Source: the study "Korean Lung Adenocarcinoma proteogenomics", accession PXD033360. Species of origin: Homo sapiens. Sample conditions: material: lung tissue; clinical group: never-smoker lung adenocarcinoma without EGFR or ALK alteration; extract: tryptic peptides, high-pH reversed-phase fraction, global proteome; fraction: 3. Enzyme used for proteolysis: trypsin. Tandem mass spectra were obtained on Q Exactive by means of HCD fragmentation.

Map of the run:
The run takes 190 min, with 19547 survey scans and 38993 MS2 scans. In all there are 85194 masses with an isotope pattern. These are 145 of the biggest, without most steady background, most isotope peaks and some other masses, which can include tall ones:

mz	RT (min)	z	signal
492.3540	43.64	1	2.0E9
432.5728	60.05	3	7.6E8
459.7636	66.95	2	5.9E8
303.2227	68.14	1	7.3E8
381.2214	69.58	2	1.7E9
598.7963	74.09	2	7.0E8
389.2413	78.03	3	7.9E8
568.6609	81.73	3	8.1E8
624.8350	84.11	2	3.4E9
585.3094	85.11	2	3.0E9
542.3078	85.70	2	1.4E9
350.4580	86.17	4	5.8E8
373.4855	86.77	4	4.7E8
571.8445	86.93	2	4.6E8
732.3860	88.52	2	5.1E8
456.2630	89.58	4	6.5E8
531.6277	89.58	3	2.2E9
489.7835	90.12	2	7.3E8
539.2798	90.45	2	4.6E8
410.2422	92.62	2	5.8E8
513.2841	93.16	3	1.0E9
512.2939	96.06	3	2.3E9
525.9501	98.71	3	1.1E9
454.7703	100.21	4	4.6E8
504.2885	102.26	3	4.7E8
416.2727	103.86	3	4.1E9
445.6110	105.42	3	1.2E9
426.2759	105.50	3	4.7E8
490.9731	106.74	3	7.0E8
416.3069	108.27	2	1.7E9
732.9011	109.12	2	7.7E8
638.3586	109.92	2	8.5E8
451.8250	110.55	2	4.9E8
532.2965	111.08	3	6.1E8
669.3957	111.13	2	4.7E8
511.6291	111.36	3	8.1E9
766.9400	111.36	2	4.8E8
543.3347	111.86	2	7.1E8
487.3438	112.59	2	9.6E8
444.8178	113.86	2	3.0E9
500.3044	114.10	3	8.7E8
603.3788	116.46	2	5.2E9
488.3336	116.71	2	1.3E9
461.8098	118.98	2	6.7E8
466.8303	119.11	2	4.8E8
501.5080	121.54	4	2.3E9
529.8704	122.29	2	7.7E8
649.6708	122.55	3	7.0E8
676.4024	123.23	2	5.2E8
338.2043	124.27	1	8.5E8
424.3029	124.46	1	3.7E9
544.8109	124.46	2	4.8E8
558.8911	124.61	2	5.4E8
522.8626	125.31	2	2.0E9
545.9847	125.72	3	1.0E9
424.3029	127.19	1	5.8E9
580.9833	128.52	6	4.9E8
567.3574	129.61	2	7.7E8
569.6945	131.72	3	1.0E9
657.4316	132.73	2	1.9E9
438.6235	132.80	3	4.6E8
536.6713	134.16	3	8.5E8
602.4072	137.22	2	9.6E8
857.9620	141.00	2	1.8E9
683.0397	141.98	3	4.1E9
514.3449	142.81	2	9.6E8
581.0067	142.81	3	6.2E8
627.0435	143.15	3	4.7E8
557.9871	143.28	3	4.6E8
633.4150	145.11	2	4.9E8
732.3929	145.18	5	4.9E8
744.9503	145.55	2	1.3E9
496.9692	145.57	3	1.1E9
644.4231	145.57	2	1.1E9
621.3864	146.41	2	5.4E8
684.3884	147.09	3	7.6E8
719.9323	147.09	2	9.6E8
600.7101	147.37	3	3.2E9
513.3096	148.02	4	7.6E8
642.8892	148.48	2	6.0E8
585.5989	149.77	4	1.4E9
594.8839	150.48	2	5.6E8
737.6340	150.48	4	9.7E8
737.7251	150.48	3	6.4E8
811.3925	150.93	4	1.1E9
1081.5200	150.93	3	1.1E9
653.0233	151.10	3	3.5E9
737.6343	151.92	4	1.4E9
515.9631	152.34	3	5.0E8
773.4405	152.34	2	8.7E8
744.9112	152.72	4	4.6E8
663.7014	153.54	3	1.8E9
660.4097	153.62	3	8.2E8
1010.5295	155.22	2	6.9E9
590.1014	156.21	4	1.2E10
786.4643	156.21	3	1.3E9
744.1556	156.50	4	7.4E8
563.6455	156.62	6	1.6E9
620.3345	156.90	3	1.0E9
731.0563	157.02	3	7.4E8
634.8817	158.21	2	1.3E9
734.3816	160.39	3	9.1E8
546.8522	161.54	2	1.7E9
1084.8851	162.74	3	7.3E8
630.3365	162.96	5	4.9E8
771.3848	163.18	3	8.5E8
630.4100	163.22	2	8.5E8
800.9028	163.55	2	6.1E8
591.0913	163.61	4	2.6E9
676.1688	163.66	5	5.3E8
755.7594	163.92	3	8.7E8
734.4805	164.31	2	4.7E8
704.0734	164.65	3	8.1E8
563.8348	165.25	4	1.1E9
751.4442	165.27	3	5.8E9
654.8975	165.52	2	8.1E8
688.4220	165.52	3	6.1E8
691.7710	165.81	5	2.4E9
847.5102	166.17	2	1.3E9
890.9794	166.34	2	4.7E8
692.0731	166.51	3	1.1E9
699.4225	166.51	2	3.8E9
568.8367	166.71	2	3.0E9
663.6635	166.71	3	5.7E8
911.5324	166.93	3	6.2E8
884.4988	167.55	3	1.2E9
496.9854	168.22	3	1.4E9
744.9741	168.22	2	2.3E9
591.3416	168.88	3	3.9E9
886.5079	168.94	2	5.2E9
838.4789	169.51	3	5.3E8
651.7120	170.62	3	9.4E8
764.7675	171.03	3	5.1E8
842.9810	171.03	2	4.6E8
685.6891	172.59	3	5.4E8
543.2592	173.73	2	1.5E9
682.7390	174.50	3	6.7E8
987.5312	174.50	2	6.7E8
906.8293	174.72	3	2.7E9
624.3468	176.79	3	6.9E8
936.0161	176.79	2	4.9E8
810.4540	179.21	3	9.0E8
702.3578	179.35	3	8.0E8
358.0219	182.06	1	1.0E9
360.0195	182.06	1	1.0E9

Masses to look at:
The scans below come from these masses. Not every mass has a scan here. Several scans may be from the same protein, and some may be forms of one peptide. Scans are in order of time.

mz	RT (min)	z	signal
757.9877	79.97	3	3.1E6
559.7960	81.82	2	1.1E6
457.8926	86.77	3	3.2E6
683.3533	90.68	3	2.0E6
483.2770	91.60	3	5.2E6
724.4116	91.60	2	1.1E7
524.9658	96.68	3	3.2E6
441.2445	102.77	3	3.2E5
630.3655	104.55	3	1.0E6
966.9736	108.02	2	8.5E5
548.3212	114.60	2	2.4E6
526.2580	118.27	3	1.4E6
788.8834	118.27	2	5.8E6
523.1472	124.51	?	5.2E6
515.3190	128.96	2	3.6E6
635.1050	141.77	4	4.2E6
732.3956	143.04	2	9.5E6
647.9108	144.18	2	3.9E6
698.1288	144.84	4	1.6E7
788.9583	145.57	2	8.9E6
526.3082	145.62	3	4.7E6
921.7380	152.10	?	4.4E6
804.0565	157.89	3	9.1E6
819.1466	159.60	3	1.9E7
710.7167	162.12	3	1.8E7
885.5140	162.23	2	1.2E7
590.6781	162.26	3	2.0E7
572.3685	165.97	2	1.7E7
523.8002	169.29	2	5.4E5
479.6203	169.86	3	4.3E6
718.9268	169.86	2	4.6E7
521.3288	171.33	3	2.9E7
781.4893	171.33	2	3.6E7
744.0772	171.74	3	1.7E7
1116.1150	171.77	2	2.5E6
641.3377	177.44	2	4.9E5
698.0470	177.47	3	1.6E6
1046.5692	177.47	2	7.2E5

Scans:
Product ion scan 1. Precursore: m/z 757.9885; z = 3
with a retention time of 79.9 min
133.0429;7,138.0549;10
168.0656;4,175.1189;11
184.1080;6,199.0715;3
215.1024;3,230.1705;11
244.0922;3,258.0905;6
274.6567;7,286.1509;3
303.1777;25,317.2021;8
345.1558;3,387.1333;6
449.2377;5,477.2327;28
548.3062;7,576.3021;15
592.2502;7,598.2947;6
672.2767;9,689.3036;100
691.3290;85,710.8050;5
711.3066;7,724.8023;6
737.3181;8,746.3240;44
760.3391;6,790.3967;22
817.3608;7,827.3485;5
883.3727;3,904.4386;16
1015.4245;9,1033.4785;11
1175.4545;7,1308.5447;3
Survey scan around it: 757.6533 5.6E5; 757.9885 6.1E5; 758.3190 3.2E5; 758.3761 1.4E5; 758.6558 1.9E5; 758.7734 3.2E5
Peptide: [+229.1629]-SC[+57.0215]VDVNEC[+57.0215]DM[+15.9949]GAPC[+57.0215]EQR, probability 0.90
Protein: EGF-containing fibulin-like extracellular matrix protein 2 (EFEMP2, O95967)
Matched peaks: 133.0429 immonium C(cam) | 175.1189 y1 | 215.1024 internal VD | 230.1705 whole tag | 244.0922 internal NE | 258.0905 internal PC[+57.0215] | 286.1509 y2-NH3 | 303.1777 y2 | 317.2021 b1 | 345.1558 y5++ | 387.1333 internal PC[+57.0215]E | 449.2377 a2 | 477.2327 b2 | 548.3062 a3 | 576.3021 b3 | 592.2502 y4 | 672.2767 y5-NH3 | 689.3036 y5 | 691.3290 b4 | 760.3391 y6 | 790.3967 b5 | 817.3608 y7 | 904.4386 b6 | 1015.4245 y9-CH4SO | 1033.4785 b7 | 1175.4545 y10-CH4SO | 1308.5447 b9

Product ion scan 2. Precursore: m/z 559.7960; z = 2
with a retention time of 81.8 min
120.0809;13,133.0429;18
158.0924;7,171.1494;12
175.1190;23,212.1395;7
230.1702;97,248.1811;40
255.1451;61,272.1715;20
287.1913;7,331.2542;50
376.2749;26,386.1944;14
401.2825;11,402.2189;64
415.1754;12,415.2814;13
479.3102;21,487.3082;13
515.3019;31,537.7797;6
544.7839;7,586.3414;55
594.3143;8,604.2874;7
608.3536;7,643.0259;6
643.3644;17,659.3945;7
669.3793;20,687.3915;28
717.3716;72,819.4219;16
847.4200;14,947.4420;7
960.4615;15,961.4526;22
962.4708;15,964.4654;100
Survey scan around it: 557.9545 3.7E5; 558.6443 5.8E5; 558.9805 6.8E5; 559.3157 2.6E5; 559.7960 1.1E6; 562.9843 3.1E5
Peptide: [+229.1629]-GDLATC[+57.0215]PR, probability 0.99
Protein: Resistin (RETN, Q9HD89)
Matched peaks: 133.0429 immonium C(cam) | 158.0924 y1-NH3 | 175.1190 y1 | 230.1702 whole tag | 255.1451 y2-NH3 | 272.1715 y2 | 287.1913 b1 | 402.2189 b2 | 415.1754 y3-NH3 | 487.3082 a3 | 515.3019 b3 | 586.3414 b4 | 604.2874 y5 | 659.3945 a5 | 669.3793 b5-H2O | 687.3915 b5 | 717.3716 y6 | 819.4219 a6 | 847.4200 b6

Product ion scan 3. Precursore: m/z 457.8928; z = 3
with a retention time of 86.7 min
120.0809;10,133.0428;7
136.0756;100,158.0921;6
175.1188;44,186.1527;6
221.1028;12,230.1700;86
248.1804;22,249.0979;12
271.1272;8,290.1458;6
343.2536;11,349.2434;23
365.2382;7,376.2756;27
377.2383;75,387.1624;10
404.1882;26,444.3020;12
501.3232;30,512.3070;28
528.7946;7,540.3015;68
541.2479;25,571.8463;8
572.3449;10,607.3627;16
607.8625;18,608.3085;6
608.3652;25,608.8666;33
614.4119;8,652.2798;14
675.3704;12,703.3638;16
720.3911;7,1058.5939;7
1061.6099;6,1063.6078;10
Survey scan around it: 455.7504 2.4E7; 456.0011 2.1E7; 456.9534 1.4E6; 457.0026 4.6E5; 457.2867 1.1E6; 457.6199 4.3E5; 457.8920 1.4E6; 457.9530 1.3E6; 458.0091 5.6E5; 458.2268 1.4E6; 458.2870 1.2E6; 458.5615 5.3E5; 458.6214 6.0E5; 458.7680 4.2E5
Peptide: [+229.1629]-FYYQHNDR, probability 0.99
Protein: Bis(5'-adenosyl)-triphosphatase ENPP4 (ENPP4, Q9Y6X5)
Matched peaks: 120.0809 immonium F | 136.0756 immonium Y | 158.0921 y1-NH3 | 175.1188 y1 | 230.1700 whole tag | 271.1272 y4++ | 290.1458 y2 | 349.2434 a1 | 377.2383 b1 | 387.1624 y3-NH3 | 404.1882 y3 | 512.3070 a2 | 540.3015 b2 | 541.2479 y4 | 652.2798 y5-NH3 | 675.3704 a3 | 703.3638 b3

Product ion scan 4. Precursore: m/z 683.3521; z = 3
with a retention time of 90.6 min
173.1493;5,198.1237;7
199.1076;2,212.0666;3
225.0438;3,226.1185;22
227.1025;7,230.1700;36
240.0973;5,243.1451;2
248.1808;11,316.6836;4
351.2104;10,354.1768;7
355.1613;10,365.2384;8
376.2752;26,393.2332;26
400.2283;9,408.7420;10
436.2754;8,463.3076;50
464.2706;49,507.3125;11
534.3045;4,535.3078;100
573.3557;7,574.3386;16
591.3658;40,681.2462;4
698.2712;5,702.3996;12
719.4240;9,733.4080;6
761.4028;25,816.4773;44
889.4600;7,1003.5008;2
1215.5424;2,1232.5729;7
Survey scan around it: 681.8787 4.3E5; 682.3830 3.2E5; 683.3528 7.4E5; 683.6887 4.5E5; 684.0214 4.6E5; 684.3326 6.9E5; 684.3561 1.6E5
Peptide: [+229.1629]-YAAPEQNNDPQQSK[+229.1629], probability 0.99
Protein: WD repeat-containing protein 36 (WDR36, Q8NI36)
Matched peaks: 198.1237 internal PQ-CO | 199.1076 internal PE-CO | 226.1185 internal PQ | 227.1025 internal PE | 230.1700 whole tag | 351.2104 y4-H2O++ | 354.1768 internal PQQ | 355.1613 internal PEQ | 365.2384 a1 | 376.2752 y1 | 393.2332 b1 | 400.2283 y5-NH3++ | 408.7420 y5++ | 436.2754 a2 | 463.3076 y2 | 464.2706 b2 | 507.3125 a3 | 535.3078 b3 | 573.3557 y3-H2O | 574.3386 y3-NH3 | 591.3658 y3 | 698.2712 internal PEQNND | 702.3996 y4-NH3 | 719.4240 y4 | 733.4080 a5 | 761.4028 b5 | 816.4773 y5 | 889.4600 b6 | 1003.5008 b7 | 1215.5424 b9-NH3 | 1232.5729 b9

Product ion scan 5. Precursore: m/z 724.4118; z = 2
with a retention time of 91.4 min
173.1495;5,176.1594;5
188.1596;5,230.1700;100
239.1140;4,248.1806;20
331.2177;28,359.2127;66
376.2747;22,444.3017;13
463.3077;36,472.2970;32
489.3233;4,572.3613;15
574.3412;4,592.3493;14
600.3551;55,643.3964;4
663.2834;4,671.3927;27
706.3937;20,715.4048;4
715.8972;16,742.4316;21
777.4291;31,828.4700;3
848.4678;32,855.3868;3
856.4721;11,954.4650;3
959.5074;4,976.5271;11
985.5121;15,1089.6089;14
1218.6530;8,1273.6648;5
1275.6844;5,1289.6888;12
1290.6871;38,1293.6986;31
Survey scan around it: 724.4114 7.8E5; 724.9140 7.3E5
Peptide: [+229.1629]-ELQAANESK[+229.1629], probability 0.99
Protein: Switch-associated protein 70 (SWAP70, Q9UH65)
Matched peaks: 230.1700 whole tag | 331.2177 a1 | 359.2127 b1 | 376.2747 y1 | 444.3017 a2 | 463.3077 y2 | 472.2970 b2 | 572.3613 a3 | 574.3412 y3-H2O | 592.3493 y3 | 600.3551 b3 | 643.3964 a4 | 671.3927 b4 | 706.3937 y4 | 715.4048 p-H2O++ | 715.8972 p-NH3++ | 742.4316 b5 | 777.4291 y5 | 848.4678 y6 | 856.4721 b6 | 959.5074 y7-NH3 | 976.5271 y7 | 985.5121 b7 | 1089.6089 y8

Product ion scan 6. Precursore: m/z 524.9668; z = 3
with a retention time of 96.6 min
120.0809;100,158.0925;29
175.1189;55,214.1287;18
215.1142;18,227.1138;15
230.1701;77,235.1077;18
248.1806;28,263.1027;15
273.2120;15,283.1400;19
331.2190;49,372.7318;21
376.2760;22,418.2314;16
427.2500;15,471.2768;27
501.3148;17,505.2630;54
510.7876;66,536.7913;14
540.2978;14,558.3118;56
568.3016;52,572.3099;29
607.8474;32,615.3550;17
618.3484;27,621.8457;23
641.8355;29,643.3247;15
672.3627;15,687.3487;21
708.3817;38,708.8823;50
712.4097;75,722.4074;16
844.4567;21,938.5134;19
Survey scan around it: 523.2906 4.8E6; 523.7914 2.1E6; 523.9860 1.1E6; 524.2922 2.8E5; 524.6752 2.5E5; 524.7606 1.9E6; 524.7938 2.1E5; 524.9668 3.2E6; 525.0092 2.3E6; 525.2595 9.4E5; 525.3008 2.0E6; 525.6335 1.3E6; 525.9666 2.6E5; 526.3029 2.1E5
Peptide: [+229.1629]-GMSISRPNAVVGR, probability 0.99
Protein: Beta-1,4-galactosyltransferase 1 (B4GALT1, P15291)
Matched peaks: 158.0925 y1-NH3 | 175.1189 y1 | 214.1287 y2-H2O | 215.1142 y2-NH3 | 230.1701 whole tag | 283.1400 internal PNA | 418.2314 b2 | 501.3148 y5 | 505.2630 b3 | 536.7913 b8++ | 572.3099 b9++ | 615.3550 y6 | 618.3484 b4 | 621.8457 b10++ | 712.4097 y7 | 844.4567 b6-NH3 | 938.5134 y9-NH3

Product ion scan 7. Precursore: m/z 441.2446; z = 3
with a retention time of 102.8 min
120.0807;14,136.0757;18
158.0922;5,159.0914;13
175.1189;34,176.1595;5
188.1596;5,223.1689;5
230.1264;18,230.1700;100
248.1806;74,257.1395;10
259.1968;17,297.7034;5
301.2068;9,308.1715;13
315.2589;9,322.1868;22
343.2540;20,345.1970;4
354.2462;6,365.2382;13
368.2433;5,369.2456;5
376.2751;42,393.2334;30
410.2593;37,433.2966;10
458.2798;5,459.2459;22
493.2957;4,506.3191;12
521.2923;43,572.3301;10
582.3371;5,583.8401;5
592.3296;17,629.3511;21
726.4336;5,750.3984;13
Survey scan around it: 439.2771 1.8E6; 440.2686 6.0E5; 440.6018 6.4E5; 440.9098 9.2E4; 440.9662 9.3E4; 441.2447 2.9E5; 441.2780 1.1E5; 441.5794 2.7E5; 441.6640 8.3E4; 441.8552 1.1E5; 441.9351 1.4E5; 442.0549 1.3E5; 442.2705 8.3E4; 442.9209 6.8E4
Peptide: [+229.1629]-YQATGLHFR, probability 0.99
Protein: Ras GTPase-activating-like protein IQGAP3 (IQGAP3, Q86VI3)
Matched peaks: 120.0807 immonium F | 136.0757 immonium Y | 158.0922 y1-NH3 | 175.1189 y1 | 230.1264 y3++ | 230.1700 whole tag | 308.1715 internal GLH | 322.1868 y2 | 365.2382 a1 | 393.2334 b1 | 459.2459 y3 | 493.2957 a2 | 521.2923 b2 | 572.3301 y4 | 592.3296 b3 | 629.3511 y5 | 750.3984 b5

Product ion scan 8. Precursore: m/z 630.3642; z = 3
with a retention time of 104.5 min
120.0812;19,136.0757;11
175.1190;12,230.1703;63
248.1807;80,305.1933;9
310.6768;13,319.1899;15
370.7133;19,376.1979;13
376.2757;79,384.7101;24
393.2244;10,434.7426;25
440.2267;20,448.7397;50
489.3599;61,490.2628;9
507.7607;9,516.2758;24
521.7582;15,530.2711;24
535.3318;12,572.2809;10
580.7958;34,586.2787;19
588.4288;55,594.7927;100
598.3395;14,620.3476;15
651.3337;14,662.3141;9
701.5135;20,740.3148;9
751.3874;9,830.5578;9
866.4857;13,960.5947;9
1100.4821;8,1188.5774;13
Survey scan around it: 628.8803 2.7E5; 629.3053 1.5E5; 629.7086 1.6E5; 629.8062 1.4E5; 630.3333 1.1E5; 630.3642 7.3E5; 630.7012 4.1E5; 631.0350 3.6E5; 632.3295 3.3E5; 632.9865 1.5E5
Peptide: [+229.1629]-RNHMQYEIVIK[+229.1629], probability 0.99
Protein: Inter-alpha-trypsin inhibitor heavy chain H1 (ITIH1, P19827)
Matched peaks: 136.0757 immonium Y | 230.1703 whole tag | 310.6768 b3-NH3++ | 319.1899 b3++ | 376.1979 b4-NH3++ | 376.2757 y1 | 384.7101 b4++ | 440.2267 b5-NH3++ | 448.7397 b5++ | 489.3599 y2 | 521.7582 b6-NH3++ | 530.2711 b6++ | 586.2787 b7-NH3++ | 588.4288 y3 | 594.7927 b7++ | 620.3476 b3-NH3 | 651.3337 b8++ | 701.5135 y4 | 751.3874 b4-NH3 | 830.5578 y5 | 1188.5774 b7

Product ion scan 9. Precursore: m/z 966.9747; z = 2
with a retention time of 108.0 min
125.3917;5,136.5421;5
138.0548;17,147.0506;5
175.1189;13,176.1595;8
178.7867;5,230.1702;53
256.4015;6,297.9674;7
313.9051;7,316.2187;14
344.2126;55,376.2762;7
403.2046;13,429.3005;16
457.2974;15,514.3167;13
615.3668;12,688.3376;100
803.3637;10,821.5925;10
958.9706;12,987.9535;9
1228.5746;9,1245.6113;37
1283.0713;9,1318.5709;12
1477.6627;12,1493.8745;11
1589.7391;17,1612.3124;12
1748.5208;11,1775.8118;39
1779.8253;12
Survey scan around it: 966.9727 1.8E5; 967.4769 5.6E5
Peptide: [+229.1629]-NLGTNQC[+57.0215]LDVGENNR, probability 0.99
Protein: Polypeptide N-acetylgalactosaminyltransferase 6 (GALNT6, Q8NCL4)
Matched peaks: 175.1189 y1 | 230.1702 whole tag | 316.2187 a1 | 344.2126 b1 | 403.2046 y3 | 429.3005 a2 | 457.2974 b2 | 514.3167 b3 | 615.3668 b4 | 688.3376 y6 | 803.3637 y7 | 1228.5746 b9-NH3 | 1245.6113 b9 | 1318.5709 y11 | 1589.7391 y14

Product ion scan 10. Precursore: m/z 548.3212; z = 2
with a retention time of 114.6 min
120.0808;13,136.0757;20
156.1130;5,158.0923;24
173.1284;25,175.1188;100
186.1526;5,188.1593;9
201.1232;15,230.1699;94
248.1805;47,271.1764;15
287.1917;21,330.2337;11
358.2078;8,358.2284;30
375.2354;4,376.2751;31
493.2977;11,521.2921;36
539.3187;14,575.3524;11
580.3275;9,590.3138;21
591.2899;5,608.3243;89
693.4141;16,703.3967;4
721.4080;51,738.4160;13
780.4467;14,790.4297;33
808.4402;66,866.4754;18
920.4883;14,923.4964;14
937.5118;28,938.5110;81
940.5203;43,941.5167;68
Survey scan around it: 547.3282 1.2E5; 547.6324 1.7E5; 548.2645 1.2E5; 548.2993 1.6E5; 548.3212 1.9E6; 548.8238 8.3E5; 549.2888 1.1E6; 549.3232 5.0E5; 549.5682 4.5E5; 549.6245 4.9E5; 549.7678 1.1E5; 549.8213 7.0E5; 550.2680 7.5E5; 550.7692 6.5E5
Peptide: [+229.1629]-GAYSLSIR, probability 0.99
Protein: Tyrosine-protein kinase Yes (YES1, P07947) (or a close relative)
Matched peaks: 136.0757 immonium Y | 158.0923 y1-NH3 | 173.1284 internal SL-CO | 175.1188 y1 | 201.1232 internal SL | 230.1699 whole tag | 271.1764 y2-NH3 | 287.1917 b1 | 330.2337 a2 | 358.2078 y3-NH3 | 358.2284 b2 | 375.2354 y3 | 493.2977 a3 | 521.2921 b3 | 539.3187 p-H2O++ | 575.3524 y5 | 580.3275 a4 | 590.3138 b4-H2O | 608.3243 b4 | 693.4141 a5 | 703.3967 b5-H2O | 721.4080 b5 | 738.4160 y6 | 780.4467 a6 | 790.4297 b6-H2O | 808.4402 b6

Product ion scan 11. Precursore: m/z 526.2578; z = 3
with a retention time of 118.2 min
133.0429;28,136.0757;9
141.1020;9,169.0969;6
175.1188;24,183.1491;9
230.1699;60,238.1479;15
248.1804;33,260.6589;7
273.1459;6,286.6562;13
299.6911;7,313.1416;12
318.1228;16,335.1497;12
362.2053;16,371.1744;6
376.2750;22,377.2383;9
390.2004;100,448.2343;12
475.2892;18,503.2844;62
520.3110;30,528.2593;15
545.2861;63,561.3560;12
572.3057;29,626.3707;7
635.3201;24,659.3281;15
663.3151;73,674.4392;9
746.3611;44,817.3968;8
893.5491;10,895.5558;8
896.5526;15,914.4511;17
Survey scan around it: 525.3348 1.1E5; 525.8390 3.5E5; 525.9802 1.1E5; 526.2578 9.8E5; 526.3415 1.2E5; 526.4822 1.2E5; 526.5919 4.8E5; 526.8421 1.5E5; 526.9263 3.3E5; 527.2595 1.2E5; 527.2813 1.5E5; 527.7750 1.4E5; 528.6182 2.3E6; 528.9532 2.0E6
Peptide: [+229.1629]-C[+57.0215]LC[+57.0215]PASNPLC[+57.0215]R, probability 0.99
Protein: EGF-containing fibulin-like extracellular matrix protein 2 (EFEMP2, O95967)
Matched peaks: 133.0429 immonium C(cam) | 141.1020 internal PA-CO | 169.0969 internal PA | 175.1188 y1 | 230.1699 whole tag | 273.1459 y4++ | 318.1228 y2-NH3 | 335.1497 y2 | 362.2053 a1 | 371.1744 internal LC[+57.0215]P | 390.2004 b1 | 448.2343 y3 | 475.2892 a2 | 503.2844 b2 | 528.2593 y4-NH3 | 545.2861 y4 | 635.3201 a3 | 659.3281 y5 | 663.3151 b3 | 746.3611 y6 | 817.3968 y7 | 914.4511 y8

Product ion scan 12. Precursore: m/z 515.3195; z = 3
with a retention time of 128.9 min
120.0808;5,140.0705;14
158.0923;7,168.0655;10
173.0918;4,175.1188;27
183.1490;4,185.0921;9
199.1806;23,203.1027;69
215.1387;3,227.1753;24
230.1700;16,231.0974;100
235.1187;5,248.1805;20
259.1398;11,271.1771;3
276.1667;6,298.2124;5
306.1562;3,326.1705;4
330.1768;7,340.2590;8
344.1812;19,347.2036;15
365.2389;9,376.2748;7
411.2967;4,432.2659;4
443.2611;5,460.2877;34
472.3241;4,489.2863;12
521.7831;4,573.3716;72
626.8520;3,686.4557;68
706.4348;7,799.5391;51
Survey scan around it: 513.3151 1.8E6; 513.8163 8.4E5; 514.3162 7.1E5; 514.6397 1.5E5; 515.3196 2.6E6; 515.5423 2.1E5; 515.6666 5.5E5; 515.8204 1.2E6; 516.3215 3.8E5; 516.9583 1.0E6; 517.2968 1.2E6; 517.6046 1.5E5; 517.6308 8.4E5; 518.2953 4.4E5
Peptide: no confident match

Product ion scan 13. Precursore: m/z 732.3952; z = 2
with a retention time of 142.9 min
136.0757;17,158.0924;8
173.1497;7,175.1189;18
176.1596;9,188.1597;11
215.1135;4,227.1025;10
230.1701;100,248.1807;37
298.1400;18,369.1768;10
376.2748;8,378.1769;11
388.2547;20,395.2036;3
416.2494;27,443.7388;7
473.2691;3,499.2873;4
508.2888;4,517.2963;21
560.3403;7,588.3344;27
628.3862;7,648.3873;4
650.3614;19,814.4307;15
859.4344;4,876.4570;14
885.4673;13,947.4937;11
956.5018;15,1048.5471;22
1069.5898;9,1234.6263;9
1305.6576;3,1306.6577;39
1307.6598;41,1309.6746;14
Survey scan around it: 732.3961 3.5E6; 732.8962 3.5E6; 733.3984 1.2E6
Peptide: [+229.1629]-WTAPEAALYGR, probability 0.99
Protein: Tyrosine-protein kinase Yes (YES1, P07947) (or a close relative)
Matched peaks: 136.0757 immonium Y | 158.0924 y1-NH3 | 175.1189 y1 | 215.1135 y2-NH3 | 227.1025 internal PE | 230.1701 whole tag | 298.1400 internal APE | 369.1768 internal APEA | 378.1769 y3-NH3 | 388.2547 a1 | 395.2036 y3 | 416.2494 b1 | 499.2873 b2-H2O | 508.2888 y4 | 517.2963 b2 | 560.3403 a3 | 588.3344 b3 | 650.3614 y6 | 814.4307 b5 | 859.4344 y8-NH3 | 876.4570 y8 | 885.4673 b6 | 947.4937 y9 | 956.5018 b7 | 1048.5471 y10 | 1069.5898 b8

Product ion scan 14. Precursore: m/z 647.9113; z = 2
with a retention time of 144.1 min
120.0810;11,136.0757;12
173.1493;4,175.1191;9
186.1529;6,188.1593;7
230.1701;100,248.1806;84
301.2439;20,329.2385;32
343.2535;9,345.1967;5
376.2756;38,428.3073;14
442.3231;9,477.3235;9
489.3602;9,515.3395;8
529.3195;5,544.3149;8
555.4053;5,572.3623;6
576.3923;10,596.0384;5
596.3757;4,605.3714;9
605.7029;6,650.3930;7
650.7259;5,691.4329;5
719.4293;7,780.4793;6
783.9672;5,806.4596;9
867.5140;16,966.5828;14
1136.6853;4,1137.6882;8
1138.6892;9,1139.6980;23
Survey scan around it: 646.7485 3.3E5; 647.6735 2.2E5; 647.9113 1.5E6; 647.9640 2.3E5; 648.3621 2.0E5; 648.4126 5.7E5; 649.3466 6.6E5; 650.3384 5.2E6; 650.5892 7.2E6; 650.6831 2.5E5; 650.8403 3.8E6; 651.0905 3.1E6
Peptide: [+229.1629]-VVSGFSLK[+229.1629], probability 0.99
Protein: Coagulation factor XI (F11, P03951)
Matched peaks: 120.0810 immonium F | 230.1701 whole tag | 301.2439 a1 | 329.2385 b1 | 376.2756 y1 | 428.3073 b2 | 489.3602 y2 | 515.3395 b3 | 572.3623 b4 | 576.3923 y3 | 691.4329 a5 | 719.4293 b5 | 780.4793 y5 | 806.4596 b6 | 867.5140 y6 | 966.5828 y7

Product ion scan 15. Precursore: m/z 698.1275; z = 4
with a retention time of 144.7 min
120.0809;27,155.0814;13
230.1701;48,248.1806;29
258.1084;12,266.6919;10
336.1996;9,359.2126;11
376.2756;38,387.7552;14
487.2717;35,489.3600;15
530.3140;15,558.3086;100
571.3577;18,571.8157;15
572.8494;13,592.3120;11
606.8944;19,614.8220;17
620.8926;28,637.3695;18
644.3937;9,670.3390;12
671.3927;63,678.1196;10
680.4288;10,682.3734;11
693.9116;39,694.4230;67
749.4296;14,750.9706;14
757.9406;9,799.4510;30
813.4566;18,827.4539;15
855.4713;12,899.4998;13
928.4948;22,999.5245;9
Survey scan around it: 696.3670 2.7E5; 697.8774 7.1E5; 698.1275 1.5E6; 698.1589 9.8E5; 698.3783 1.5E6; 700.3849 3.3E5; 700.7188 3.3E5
Peptide: [+229.1629]-EQALQEAM[+15.9949]EQLEQLELERK[+229.1629], probability 0.99
Protein: Switch-associated protein 70 (SWAP70, Q9UH65)
Matched peaks: 230.1701 whole tag | 258.1084 internal QE | 266.6919 y2++ | 359.2126 b1 | 376.2756 y1 | 387.7552 y4++ | 487.2717 b2 | 530.3140 a3 | 558.3086 b3 | 572.8494 y7++ | 637.3695 y8++ | 644.3937 y3-NH3 | 671.3927 b4 | 693.9116 y9++ | 749.4296 y10-NH3++ | 757.9406 y10++ | 799.4510 b5 | 813.4566 y11-H2O++ | 928.4948 b6 | 999.5245 b7

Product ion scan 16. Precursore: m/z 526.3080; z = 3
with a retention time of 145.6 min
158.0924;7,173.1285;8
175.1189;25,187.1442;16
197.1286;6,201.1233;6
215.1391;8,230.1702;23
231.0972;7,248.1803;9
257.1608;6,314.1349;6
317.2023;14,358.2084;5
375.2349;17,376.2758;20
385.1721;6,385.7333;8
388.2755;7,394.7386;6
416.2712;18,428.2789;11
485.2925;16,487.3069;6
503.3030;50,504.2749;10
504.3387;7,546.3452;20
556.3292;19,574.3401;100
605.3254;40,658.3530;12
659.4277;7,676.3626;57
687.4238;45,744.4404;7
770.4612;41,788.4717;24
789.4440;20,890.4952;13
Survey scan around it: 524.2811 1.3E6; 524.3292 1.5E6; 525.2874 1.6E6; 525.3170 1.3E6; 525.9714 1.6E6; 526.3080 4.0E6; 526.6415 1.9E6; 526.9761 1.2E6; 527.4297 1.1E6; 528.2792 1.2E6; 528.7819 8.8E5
Peptide: [+229.1629]-SVSALTLATETVR, probability 0.99
Protein: T-complex protein 1 subunit delta (CCT4, P50991)
Matched peaks: 158.0924 y1-NH3 | 173.1285 internal TV-CO | 175.1189 y1 | 187.1442 internal LT-CO | 197.1286 internal LT-H2O | 201.1233 internal TV | 215.1391 internal LT | 230.1702 whole tag | 231.0972 internal TE | 257.1608 y2-NH3 | 317.2023 b1 | 358.2084 y3-NH3 | 375.2349 y3 | 388.2755 a2 | 416.2712 b2 | 485.2925 b3-H2O | 503.3030 b3 | 504.2749 y4 | 546.3452 a4 | 556.3292 b4-H2O | 574.3401 b4 | 605.3254 y5 | 658.3530 y6-H2O | 659.4277 a5 | 676.3626 y6 | 687.4238 b5 | 770.4612 b6-H2O | 788.4717 b6 | 789.4440 y7 | 890.4952 y8

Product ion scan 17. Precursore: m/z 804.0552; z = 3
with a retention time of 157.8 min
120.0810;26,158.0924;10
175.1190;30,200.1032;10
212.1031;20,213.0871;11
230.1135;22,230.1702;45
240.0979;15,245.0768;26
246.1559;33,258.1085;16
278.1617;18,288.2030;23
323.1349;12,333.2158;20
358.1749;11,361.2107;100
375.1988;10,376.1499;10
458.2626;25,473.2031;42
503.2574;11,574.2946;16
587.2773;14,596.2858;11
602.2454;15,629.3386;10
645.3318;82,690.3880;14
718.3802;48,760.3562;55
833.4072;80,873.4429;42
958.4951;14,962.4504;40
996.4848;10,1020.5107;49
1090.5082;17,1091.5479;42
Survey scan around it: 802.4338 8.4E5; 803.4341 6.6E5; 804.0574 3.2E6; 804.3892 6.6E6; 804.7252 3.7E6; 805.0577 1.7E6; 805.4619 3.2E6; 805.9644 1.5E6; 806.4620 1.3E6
Peptide: [+229.1629]-MPPYDEQTQAFIDAAQEAR, probability 0.99
Protein: Glucosidase 2 subunit beta (PRKCSH, P14314)
Matched peaks: 120.0810 immonium F | 158.0924 y1-NH3 | 175.1190 y1 | 200.1032 internal QA | 212.1031 internal QT-H2O | 230.1135 internal QT | 230.1702 whole tag | 240.0979 internal EQ-H2O | 245.0768 internal DE | 246.1559 y2 | 258.1085 internal EQ | 333.2158 a1 | 358.1749 y3-NH3 | 361.2107 b1 | 375.1988 y3 | 376.1499 internal PYD | 458.2626 b2 | 473.2031 internal PPYD | 503.2574 y4 | 574.2946 y5 | 602.2454 internal PPYDE | 645.3318 y6 | 690.3880 a4 | 718.3802 b4 | 760.3562 y7 | 833.4072 b5 | 873.4429 y8 | 962.4504 b6 | 1020.5107 y9 | 1090.5082 b7 | 1091.5479 y10

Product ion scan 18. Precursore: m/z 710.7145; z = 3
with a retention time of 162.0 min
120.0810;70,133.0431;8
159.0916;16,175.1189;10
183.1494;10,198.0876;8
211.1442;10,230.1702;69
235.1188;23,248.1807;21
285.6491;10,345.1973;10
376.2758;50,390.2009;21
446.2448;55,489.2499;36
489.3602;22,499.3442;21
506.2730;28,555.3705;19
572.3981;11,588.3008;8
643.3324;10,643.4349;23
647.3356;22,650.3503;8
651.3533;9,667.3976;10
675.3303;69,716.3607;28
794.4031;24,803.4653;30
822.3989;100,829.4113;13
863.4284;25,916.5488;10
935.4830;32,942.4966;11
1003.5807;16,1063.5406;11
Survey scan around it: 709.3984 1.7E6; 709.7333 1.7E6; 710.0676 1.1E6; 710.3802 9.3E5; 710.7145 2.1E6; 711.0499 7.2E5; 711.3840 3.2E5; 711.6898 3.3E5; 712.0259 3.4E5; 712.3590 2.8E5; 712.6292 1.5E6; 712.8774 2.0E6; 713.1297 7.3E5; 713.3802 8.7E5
Peptide: [+229.1629]-DGSWFIQSLC[+57.0215]AM[+15.9949]LK[+229.1629], probability 0.90
Protein: Caspase-3 (CASP3, P42574)
Matched peaks: 120.0810 immonium F | 133.0431 immonium C(cam) | 159.0916 immonium W | 230.1702 whole tag | 345.1973 b1 | 376.2758 y1 | 489.2499 b3 | 489.3602 y2 | 572.3981 y3-CH4SO | 643.4349 y4-CH4SO | 647.3356 a4 | 675.3303 b4 | 794.4031 a5 | 803.4653 y5-CH4SO | 822.3989 b5 | 916.5488 y6-CH4SO | 935.4830 b6 | 1003.5807 y7-CH4SO | 1063.5406 b7

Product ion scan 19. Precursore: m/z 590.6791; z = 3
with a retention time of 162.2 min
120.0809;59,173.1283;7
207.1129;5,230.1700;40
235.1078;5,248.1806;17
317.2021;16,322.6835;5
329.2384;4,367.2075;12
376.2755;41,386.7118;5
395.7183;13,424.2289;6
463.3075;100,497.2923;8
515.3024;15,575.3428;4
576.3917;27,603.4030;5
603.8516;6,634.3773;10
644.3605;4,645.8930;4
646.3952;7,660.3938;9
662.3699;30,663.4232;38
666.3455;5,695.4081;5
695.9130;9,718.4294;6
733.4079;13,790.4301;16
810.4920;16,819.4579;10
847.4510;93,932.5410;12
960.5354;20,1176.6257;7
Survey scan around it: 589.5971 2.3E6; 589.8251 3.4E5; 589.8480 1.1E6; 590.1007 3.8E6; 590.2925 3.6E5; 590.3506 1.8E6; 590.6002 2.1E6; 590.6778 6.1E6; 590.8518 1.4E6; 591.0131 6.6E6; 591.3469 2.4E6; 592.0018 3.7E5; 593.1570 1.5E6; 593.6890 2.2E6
Peptide: [+229.1629]-SPTFAGGLFSISK[+229.1629], probability 0.99
Protein: Polypeptide N-acetylgalactosaminyltransferase 6 (GALNT6, Q8NCL4)
Matched peaks: 120.0809 immonium F | 207.1129 internal FS-CO | 230.1700 whole tag | 235.1078 internal FS | 317.2021 b1 | 376.2755 y1 | 463.3075 y2 | 497.2923 b3-H2O | 515.3024 b3 | 576.3917 y3 | 634.3773 a4 | 644.3605 b4-H2O | 646.3952 y4-NH3 | 662.3699 b4 | 663.4232 y4 | 733.4079 b5 | 790.4301 b6 | 810.4920 y5 | 819.4579 a7 | 847.4510 b7 | 932.5410 a8 | 960.5354 b8 | 1176.6257 b10-H2O

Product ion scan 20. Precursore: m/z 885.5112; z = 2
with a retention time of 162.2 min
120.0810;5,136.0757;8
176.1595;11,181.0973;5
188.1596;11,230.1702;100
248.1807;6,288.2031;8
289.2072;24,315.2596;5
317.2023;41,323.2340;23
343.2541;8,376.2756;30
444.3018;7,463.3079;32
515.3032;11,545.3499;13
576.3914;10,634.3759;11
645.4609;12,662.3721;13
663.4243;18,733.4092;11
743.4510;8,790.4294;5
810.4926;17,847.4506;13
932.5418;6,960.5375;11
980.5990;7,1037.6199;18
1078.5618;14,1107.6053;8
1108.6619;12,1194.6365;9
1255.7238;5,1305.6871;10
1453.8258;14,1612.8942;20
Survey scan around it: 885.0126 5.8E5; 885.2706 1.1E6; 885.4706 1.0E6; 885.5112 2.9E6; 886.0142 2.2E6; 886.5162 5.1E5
Same neutral mass as scan 19, at another charge and at about the same time. Recurring here: that scan's b6, b7, b8, y1, y2, y3, y4 and y5.
Peptide: [+229.1629]-SPTFAGGLFSISK[+229.1629], probability 0.99
Protein: Polypeptide N-acetylgalactosaminyltransferase 6 (GALNT6, Q8NCL4)
Matched peaks: 120.0810 immonium F | 230.1702 whole tag | 289.2072 a1 | 317.2023 b1 | 376.2756 y1 | 463.3079 y2 | 515.3032 b3 | 576.3914 y3 | 634.3759 a4 | 662.3721 b4 | 663.4243 y4 | 733.4092 b5 | 790.4294 b6 | 810.4926 y5 | 847.4506 b7 | 932.5418 a8 | 960.5375 b8 | 980.5990 y7 | 1037.6199 y8 | 1107.6053 b9 | 1108.6619 y9 | 1194.6365 b10 | 1255.7238 y10 | 1453.8258 y12

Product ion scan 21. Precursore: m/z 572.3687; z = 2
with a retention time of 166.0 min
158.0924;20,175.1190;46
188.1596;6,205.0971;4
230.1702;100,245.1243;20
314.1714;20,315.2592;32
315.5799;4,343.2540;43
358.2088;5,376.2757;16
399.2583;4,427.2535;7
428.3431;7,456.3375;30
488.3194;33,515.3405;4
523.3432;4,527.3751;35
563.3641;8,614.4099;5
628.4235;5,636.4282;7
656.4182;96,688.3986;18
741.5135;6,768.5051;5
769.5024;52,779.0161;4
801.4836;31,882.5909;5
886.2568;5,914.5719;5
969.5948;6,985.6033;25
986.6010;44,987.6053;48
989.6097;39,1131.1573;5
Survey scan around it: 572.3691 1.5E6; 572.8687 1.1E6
Peptide: [+229.1629]-LIAELLSR, probability 0.50 / [+229.1629]-ILAEILSR, probability 0.50
These differ only by I and L, which have the same mass.
Protein: A-kinase anchor protein 17A (AKAP17A, Q02040) (or a close relative)
Matched peaks, taking the likeliest candidate: 158.0924 y1-NH3 | 175.1190 y1 | 230.1702 whole tag | 245.1243 y2-NH3 | 314.1714 internal IAE | 315.2592 a1 | 343.2540 b1 | 358.2088 y3-NH3 | 427.2535 internal IAEL | 428.3431 a2 | 456.3375 b2 | 488.3194 y4 | 527.3751 b3 | 563.3641 p-H2O++ | 628.4235 a4 | 656.4182 b4 | 688.3986 y6 | 769.5024 b5 | 801.4836 y7 | 882.5909 b6

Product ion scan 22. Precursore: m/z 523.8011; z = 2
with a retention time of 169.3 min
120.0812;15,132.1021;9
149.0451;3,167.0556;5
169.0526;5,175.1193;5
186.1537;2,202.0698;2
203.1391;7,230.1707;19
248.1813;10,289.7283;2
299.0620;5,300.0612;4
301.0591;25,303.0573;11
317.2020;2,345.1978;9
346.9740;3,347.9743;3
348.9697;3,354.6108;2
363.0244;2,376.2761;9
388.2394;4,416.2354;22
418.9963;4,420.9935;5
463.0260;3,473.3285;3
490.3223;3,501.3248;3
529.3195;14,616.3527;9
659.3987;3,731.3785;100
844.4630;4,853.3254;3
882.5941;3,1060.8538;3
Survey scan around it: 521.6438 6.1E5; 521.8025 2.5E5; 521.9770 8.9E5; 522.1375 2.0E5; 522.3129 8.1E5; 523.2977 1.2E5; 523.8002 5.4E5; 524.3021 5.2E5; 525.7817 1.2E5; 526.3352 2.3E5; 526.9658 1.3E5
Peptide: [+229.1629]-DALSDLAL, probability 0.99
Protein: T-complex protein 1 subunit delta (CCT4, P50991)
Matched peaks: 132.1021 y1 | 203.1391 y2 | 230.1707 whole tag | 317.2020 a1 | 345.1978 b1 | 388.2394 a2 | 416.2354 b2 | 501.3248 a3 | 529.3195 b3 | 616.3527 b4 | 731.3785 b5 | 844.4630 b6

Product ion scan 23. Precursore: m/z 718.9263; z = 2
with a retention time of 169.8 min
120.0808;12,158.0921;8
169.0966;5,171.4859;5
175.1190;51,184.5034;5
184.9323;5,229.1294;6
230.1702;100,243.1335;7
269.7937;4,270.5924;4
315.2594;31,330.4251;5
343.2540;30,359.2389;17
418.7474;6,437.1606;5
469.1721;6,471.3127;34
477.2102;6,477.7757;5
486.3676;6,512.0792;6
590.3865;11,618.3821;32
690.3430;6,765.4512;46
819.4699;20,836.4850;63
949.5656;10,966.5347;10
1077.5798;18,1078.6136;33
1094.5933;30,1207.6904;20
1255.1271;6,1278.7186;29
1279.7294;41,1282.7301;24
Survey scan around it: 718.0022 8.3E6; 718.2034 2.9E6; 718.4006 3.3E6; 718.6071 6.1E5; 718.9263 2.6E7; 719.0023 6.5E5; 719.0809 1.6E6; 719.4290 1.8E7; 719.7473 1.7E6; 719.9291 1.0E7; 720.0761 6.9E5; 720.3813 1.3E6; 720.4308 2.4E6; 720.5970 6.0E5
Peptide: [+229.1629]-IQFFAIEIAR, probability 0.99
Protein: Protein PBDC1 (PBDC1, Q9BVG4)
Matched peaks: 120.0808 immonium F | 158.0921 y1-NH3 | 175.1190 y1 | 229.1294 y2-NH3 | 230.1702 whole tag | 243.1335 internal IE | 315.2594 a1 | 343.2540 b1 | 359.2389 y3 | 471.3127 b2 | 590.3865 a3 | 618.3821 b3 | 765.4512 b4 | 819.4699 y7 | 836.4850 b5 | 949.5656 b6 | 966.5347 y8 | 1077.5798 y9-NH3 | 1078.6136 b7 | 1094.5933 y9

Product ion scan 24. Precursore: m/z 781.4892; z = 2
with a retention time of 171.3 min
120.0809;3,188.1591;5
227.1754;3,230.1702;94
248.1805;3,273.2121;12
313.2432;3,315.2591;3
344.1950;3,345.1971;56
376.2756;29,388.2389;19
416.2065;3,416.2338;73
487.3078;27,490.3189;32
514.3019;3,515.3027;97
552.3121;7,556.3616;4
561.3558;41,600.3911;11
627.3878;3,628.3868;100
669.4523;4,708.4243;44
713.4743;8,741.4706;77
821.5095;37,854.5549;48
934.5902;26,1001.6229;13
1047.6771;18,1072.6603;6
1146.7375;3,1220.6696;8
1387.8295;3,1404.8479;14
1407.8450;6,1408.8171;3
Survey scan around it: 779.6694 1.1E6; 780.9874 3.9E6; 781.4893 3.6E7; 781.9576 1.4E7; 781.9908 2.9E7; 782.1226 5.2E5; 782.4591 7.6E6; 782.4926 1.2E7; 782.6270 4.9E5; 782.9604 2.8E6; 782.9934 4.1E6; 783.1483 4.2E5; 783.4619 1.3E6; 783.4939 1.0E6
Peptide: [+229.1629]-DAVLLLFANK[+229.1629], probability 0.99
Protein: ADP-ribosylation factor 4 (ARF4, P18085)
Matched peaks: 120.0809 immonium F | 227.1754 internal LL | 230.1702 whole tag | 345.1971 b1 | 376.2756 y1 | 388.2389 a2 | 416.2338 b2 | 487.3078 a3 | 490.3189 y2 | 515.3027 b3 | 561.3558 y3 | 600.3911 a4 | 628.3868 b4 | 708.4243 y4 | 713.4743 a5 | 741.4706 b5 | 821.5095 y5 | 854.5549 b6 | 934.5902 y6 | 1001.6229 b7 | 1047.6771 y7 | 1072.6603 b8 | 1146.7375 y8
Probably co-isolated: [+229.1629]-IVNLLNDLYTR (2+, m/z 781.96): 552.3121 y4 | 556.3616 b3 | 669.4523 b4 | 1220.6696 y10

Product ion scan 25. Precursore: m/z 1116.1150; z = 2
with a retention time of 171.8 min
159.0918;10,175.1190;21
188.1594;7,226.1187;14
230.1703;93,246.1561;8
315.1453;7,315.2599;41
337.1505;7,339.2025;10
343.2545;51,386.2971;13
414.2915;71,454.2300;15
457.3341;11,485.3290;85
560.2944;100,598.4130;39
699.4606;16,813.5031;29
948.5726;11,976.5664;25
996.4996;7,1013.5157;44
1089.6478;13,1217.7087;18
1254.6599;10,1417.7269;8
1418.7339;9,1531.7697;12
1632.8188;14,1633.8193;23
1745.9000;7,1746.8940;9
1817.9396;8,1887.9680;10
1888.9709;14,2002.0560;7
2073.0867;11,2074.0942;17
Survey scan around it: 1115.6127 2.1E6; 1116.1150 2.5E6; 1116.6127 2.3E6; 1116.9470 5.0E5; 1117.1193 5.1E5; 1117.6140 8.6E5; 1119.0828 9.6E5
Peptide: [+229.1629]-LAALTNYLQPQLDWQAR at M+1, probability 0.99
Protein: Transport and Golgi organization protein 2 homolog (TANGO2, Q6ICL3)
Matched peaks: 159.0918 immonium W | 175.1190 y1 | 226.1187 internal QP | 230.1703 whole tag | 246.1561 y2 | 315.1453 internal WQ | 315.2599 a1 | 339.2025 internal LQP | 343.2545 b1 | 386.2971 a2 | 414.2915 b2 | 454.2300 internal PQLD | 457.3341 a3 | 485.3290 b3 | 560.2944 y4 | 598.4130 b4 | 699.4606 b5 | 813.5031 b6 | 948.5726 a7 | 976.5664 b7 | 996.4996 y8-NH3 | 1013.5157 y8 | 1089.6478 b8 | 1217.7087 b9 | 1254.6599 y10 | 1417.7269 y11 | 1418.7339 y11 13C | 1531.7697 y12 | 1632.8188 y13 | 1633.8193 y13 13C | 1745.9000 y14 | 1746.8940 y14 13C | 1887.9680 y16 | 1888.9709 y16 13C

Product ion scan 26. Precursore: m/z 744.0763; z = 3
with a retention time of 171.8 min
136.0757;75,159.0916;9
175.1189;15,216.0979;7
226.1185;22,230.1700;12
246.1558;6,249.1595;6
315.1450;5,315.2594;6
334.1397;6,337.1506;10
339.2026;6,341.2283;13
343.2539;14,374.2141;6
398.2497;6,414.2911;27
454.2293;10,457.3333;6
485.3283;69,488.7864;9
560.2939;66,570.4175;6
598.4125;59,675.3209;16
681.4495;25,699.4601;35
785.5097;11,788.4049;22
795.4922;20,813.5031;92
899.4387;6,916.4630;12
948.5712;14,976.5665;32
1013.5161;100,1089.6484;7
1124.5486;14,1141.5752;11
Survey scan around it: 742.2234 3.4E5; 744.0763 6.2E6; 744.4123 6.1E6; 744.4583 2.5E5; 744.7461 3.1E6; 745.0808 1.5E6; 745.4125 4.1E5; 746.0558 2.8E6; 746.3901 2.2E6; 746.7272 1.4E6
Peptide: [+229.1629]-LAALTNYLQPQLDWQAR, probability 0.99
Protein: Transport and Golgi organization protein 2 homolog (TANGO2, Q6ICL3)
Matched peaks: 136.0757 immonium Y | 159.0916 immonium W | 175.1189 y1 | 216.0979 internal TN | 226.1185 internal QP | 230.1700 whole tag | 246.1558 y2 | 315.1450 internal WQ | 315.2594 a1 | 339.2026 internal LQP | 343.2539 b1 | 374.2141 y3 | 414.2911 b2 | 454.2293 internal PQLD | 457.3333 a3 | 485.3283 b3 | 560.2939 y4 | 570.4175 a4 | 598.4125 b4 | 675.3209 y5 | 681.4495 b5-H2O | 699.4601 b5 | 785.5097 a6 | 788.4049 y6 | 795.4922 b6-H2O | 813.5031 b6 | 899.4387 y7-NH3 | 916.4630 y7 | 948.5712 a7 | 976.5665 b7 | 1013.5161 y8 | 1089.6484 b8 | 1124.5486 y9-NH3 | 1141.5752 y9

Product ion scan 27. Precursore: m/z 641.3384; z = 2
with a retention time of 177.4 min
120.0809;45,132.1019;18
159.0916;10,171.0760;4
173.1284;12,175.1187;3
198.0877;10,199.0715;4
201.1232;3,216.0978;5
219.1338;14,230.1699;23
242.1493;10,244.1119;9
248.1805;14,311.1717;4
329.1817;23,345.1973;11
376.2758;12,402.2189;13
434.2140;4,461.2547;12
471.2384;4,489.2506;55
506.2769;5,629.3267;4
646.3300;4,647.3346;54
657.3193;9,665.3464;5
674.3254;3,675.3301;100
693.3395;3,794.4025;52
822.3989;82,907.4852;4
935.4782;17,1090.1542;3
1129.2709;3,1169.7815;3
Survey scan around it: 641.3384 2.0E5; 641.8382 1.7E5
Against scan 18, this peptide measures about 848.46 Da lighter. Recurring here: that scan's b1, b3, b4, b5 and b6.
Peptide: [+229.1629]-DGSWFIQSL, probability 0.99
Protein: Caspase-3 (CASP3, P42574)
Matched peaks: 120.0809 immonium F | 132.1019 y1 | 159.0916 immonium W | 198.0877 internal QS-H2O | 201.1232 y2-H2O | 216.0978 internal QS | 219.1338 y2 | 230.1699 whole tag | 242.1493 internal IQ | 329.1817 y3-H2O | 345.1973 b1 | 402.2189 b2 | 461.2547 a3 | 471.2384 b3-H2O | 489.2506 b3 | 647.3346 a4 | 657.3193 b4-H2O | 675.3301 b4 | 794.4025 a5 | 822.3989 b5 | 907.4852 a6 | 935.4782 b6

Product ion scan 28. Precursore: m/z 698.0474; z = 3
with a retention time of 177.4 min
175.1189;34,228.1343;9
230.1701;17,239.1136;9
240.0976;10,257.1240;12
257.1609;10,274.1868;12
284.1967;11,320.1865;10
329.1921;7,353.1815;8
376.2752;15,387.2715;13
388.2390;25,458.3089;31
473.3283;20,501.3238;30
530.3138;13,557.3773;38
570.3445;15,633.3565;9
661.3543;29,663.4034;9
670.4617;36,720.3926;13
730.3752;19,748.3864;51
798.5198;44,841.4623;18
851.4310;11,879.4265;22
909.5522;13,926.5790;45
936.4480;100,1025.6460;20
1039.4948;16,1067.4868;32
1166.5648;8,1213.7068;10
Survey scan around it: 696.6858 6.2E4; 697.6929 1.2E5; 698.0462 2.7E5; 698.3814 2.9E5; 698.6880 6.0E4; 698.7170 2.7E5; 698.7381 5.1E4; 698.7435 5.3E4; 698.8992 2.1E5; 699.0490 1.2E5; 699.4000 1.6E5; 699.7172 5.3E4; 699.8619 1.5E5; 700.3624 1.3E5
Peptide: [+229.1629]-GTLC[+57.0215]SMGMVQQLVALVR, probability 0.99
Protein: Hsp70-binding protein 1 (HSPBP1, Q9NZL4)
Matched peaks: 175.1189 y1 | 228.1343 internal VQ | 230.1701 whole tag | 257.1240 internal QQ | 257.1609 y2-NH3 | 274.1868 y2 | 284.1967 internal LVA | 387.2715 y3 | 388.2390 b2 | 458.3089 y4 | 473.3283 a3 | 501.3238 b3 | 557.3773 y5 | 633.3565 a4 | 661.3543 b4 | 670.4617 y6 | 720.3926 a5 | 730.3752 b5-H2O | 748.3864 b5 | 798.5198 y7 | 851.4310 a6 | 879.4265 b6 | 909.5522 y8-NH3 | 926.5790 y8 | 936.4480 b7 | 1025.6460 y9 | 1039.4948 a8 | 1067.4868 b8 | 1166.5648 b9 | 1213.7068 y11

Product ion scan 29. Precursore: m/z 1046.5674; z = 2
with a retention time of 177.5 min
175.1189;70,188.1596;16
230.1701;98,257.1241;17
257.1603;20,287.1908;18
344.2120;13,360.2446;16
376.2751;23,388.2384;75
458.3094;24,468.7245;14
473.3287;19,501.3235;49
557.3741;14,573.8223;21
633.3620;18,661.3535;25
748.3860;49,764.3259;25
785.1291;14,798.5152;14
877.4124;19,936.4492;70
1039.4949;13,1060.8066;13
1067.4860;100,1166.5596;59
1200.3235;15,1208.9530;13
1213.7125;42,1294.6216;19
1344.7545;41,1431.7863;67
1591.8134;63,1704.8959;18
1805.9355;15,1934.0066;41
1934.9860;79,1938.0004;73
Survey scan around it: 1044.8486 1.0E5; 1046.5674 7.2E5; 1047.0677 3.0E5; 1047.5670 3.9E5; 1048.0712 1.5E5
Same neutral mass as scan 28, at another charge and at about the same time. Shared peaks include scan 28's b7, b8, b9, y1, y4, y5, y7 and y11.
Peptide: [+229.1629]-GTLC[+57.0215]SMGMVQQLVALVR, probability 0.99
Protein: Hsp70-binding protein 1 (HSPBP1, Q9NZL4)
Matched peaks: 175.1189 y1 | 230.1701 whole tag | 257.1241 internal QQ | 257.1603 y2-NH3 | 287.1908 b1 | 360.2446 a2 | 388.2384 b2 | 458.3094 y4 | 473.3287 a3 | 501.3235 b3 | 557.3741 y5 | 633.3620 a4 | 661.3535 b4 | 748.3860 b5 | 798.5152 y7 | 936.4492 b7 | 1039.4949 a8 | 1067.4860 b8 | 1166.5596 b9 | 1213.7125 y11 | 1294.6216 b10 | 1344.7545 y12 | 1431.7863 y13 | 1591.8134 y14 | 1704.8959 y15 | 1805.9355 y16

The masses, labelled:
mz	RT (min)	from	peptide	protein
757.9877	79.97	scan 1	[+229.1629]-SC[+57.0215]VDVNEC[+57.0215]DM[+15.9949]GAPC[+57.0215]EQR	EFEMP2
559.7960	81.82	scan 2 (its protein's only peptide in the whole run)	[+229.1629]-GDLATC[+57.0215]PR	RETN (rests on one peptide)
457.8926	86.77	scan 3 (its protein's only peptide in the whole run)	[+229.1629]-FYYQHNDR	ENPP4 (rests on one peptide)
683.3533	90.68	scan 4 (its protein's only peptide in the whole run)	[+229.1629]-YAAPEQNNDPQQSK[+229.1629]	WDR36 (rests on one peptide)
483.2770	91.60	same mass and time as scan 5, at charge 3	[+229.1629]-ELQAANESK[+229.1629]	SWAP70
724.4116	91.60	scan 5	[+229.1629]-ELQAANESK[+229.1629]	SWAP70
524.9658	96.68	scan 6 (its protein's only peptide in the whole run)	[+229.1629]-GMSISRPNAVVGR	B4GALT1 (rests on one peptide)
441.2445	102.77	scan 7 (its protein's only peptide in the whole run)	[+229.1629]-YQATGLHFR	IQGAP3 (rests on one peptide)
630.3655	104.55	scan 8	[+229.1629]-RNHMQYEIVIK[+229.1629]	ITIH1
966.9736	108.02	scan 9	[+229.1629]-NLGTNQC[+57.0215]LDVGENNR	GALNT6
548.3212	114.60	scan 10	[+229.1629]-GAYSLSIR	YES1 (or a close relative)
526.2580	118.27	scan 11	[+229.1629]-C[+57.0215]LC[+57.0215]PASNPLC[+57.0215]R	EFEMP2
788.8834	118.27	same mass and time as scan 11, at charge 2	[+229.1629]-C[+57.0215]LC[+57.0215]PASNPLC[+57.0215]R	EFEMP2
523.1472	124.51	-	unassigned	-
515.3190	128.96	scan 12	unassigned	-
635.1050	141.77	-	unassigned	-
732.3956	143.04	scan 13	[+229.1629]-WTAPEAALYGR	YES1 (or a close relative)
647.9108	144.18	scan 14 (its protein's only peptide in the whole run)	[+229.1629]-VVSGFSLK[+229.1629]	F11 (rests on one peptide)
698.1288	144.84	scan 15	[+229.1629]-EQALQEAM[+15.9949]EQLEQLELERK[+229.1629]	SWAP70
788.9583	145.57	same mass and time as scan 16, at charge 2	[+229.1629]-SVSALTLATETVR	CCT4
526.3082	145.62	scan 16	[+229.1629]-SVSALTLATETVR	CCT4
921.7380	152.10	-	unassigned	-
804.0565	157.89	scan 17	[+229.1629]-MPPYDEQTQAFIDAAQEAR	PRKCSH
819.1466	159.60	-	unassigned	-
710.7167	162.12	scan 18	[+229.1629]-DGSWFIQSLC[+57.0215]AM[+15.9949]LK[+229.1629]	CASP3
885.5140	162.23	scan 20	[+229.1629]-SPTFAGGLFSISK[+229.1629]	GALNT6
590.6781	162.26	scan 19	[+229.1629]-SPTFAGGLFSISK[+229.1629]	GALNT6
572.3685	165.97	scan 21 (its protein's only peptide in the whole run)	[+229.1629]-LIAELLSR (I or L uncertain)	AKAP17A (or a close relative) (rests on one peptide)
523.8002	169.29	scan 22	[+229.1629]-DALSDLAL	CCT4
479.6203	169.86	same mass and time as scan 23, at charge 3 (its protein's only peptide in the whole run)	[+229.1629]-IQFFAIEIAR	PBDC1 (rests on one peptide)
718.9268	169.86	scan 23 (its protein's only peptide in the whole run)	[+229.1629]-IQFFAIEIAR	PBDC1 (rests on one peptide)
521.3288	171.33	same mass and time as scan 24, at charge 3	[+229.1629]-DAVLLLFANK[+229.1629]	ARF4
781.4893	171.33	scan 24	[+229.1629]-DAVLLLFANK[+229.1629]	ARF4
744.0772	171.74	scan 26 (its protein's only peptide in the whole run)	[+229.1629]-LAALTNYLQPQLDWQAR	TANGO2 (rests on one peptide)
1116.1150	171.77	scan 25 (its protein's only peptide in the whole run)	[+229.1629]-LAALTNYLQPQLDWQAR at M+1	TANGO2 (rests on one peptide)
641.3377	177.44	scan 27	[+229.1629]-DGSWFIQSL	CASP3
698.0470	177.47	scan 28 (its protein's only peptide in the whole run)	[+229.1629]-GTLC[+57.0215]SMGMVQQLVALVR	HSPBP1 (rests on one peptide)
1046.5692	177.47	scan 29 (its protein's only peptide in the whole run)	[+229.1629]-GTLC[+57.0215]SMGMVQQLVALVR	HSPBP1 (rests on one peptide)

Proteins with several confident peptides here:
- Scans 1 and 11: 2 peptides of EGF-containing fibulin-like extracellular matrix protein 2 (EFEMP2, O95967). These scans cover residues 200-216 and 327-337 of its 443 residues.
- Scans 5 and 15: 2 peptides of Switch-associated protein 70 (SWAP70, Q9UH65). These scans cover residues 343-351 and 493-511 of its 585 residues.
- Scans 9, 19 and 20: 2 peptides of Polypeptide N-acetylgalactosaminyltransferase 6 (GALNT6, Q8NCL4). These scans cover residues 351-363 and 503-517 of its 622 residues.
- Scans 10 and 13: 2 peptides of Tyrosine-protein kinase Yes (YES1, P07947). These scans cover residues 192-199 and 438-448 of its 543 residues. Each could also come from a close relative.
- Scans 16 and 22: 2 peptides of T-complex protein 1 subunit delta (CCT4, P50991). These scans cover residues 307-314 and 515-527 of its 539 residues.
- Scans 18 and 27: 2 peptides of Caspase-3 (CASP3, P42574). These scans cover residues 211-224 of its 277 residues.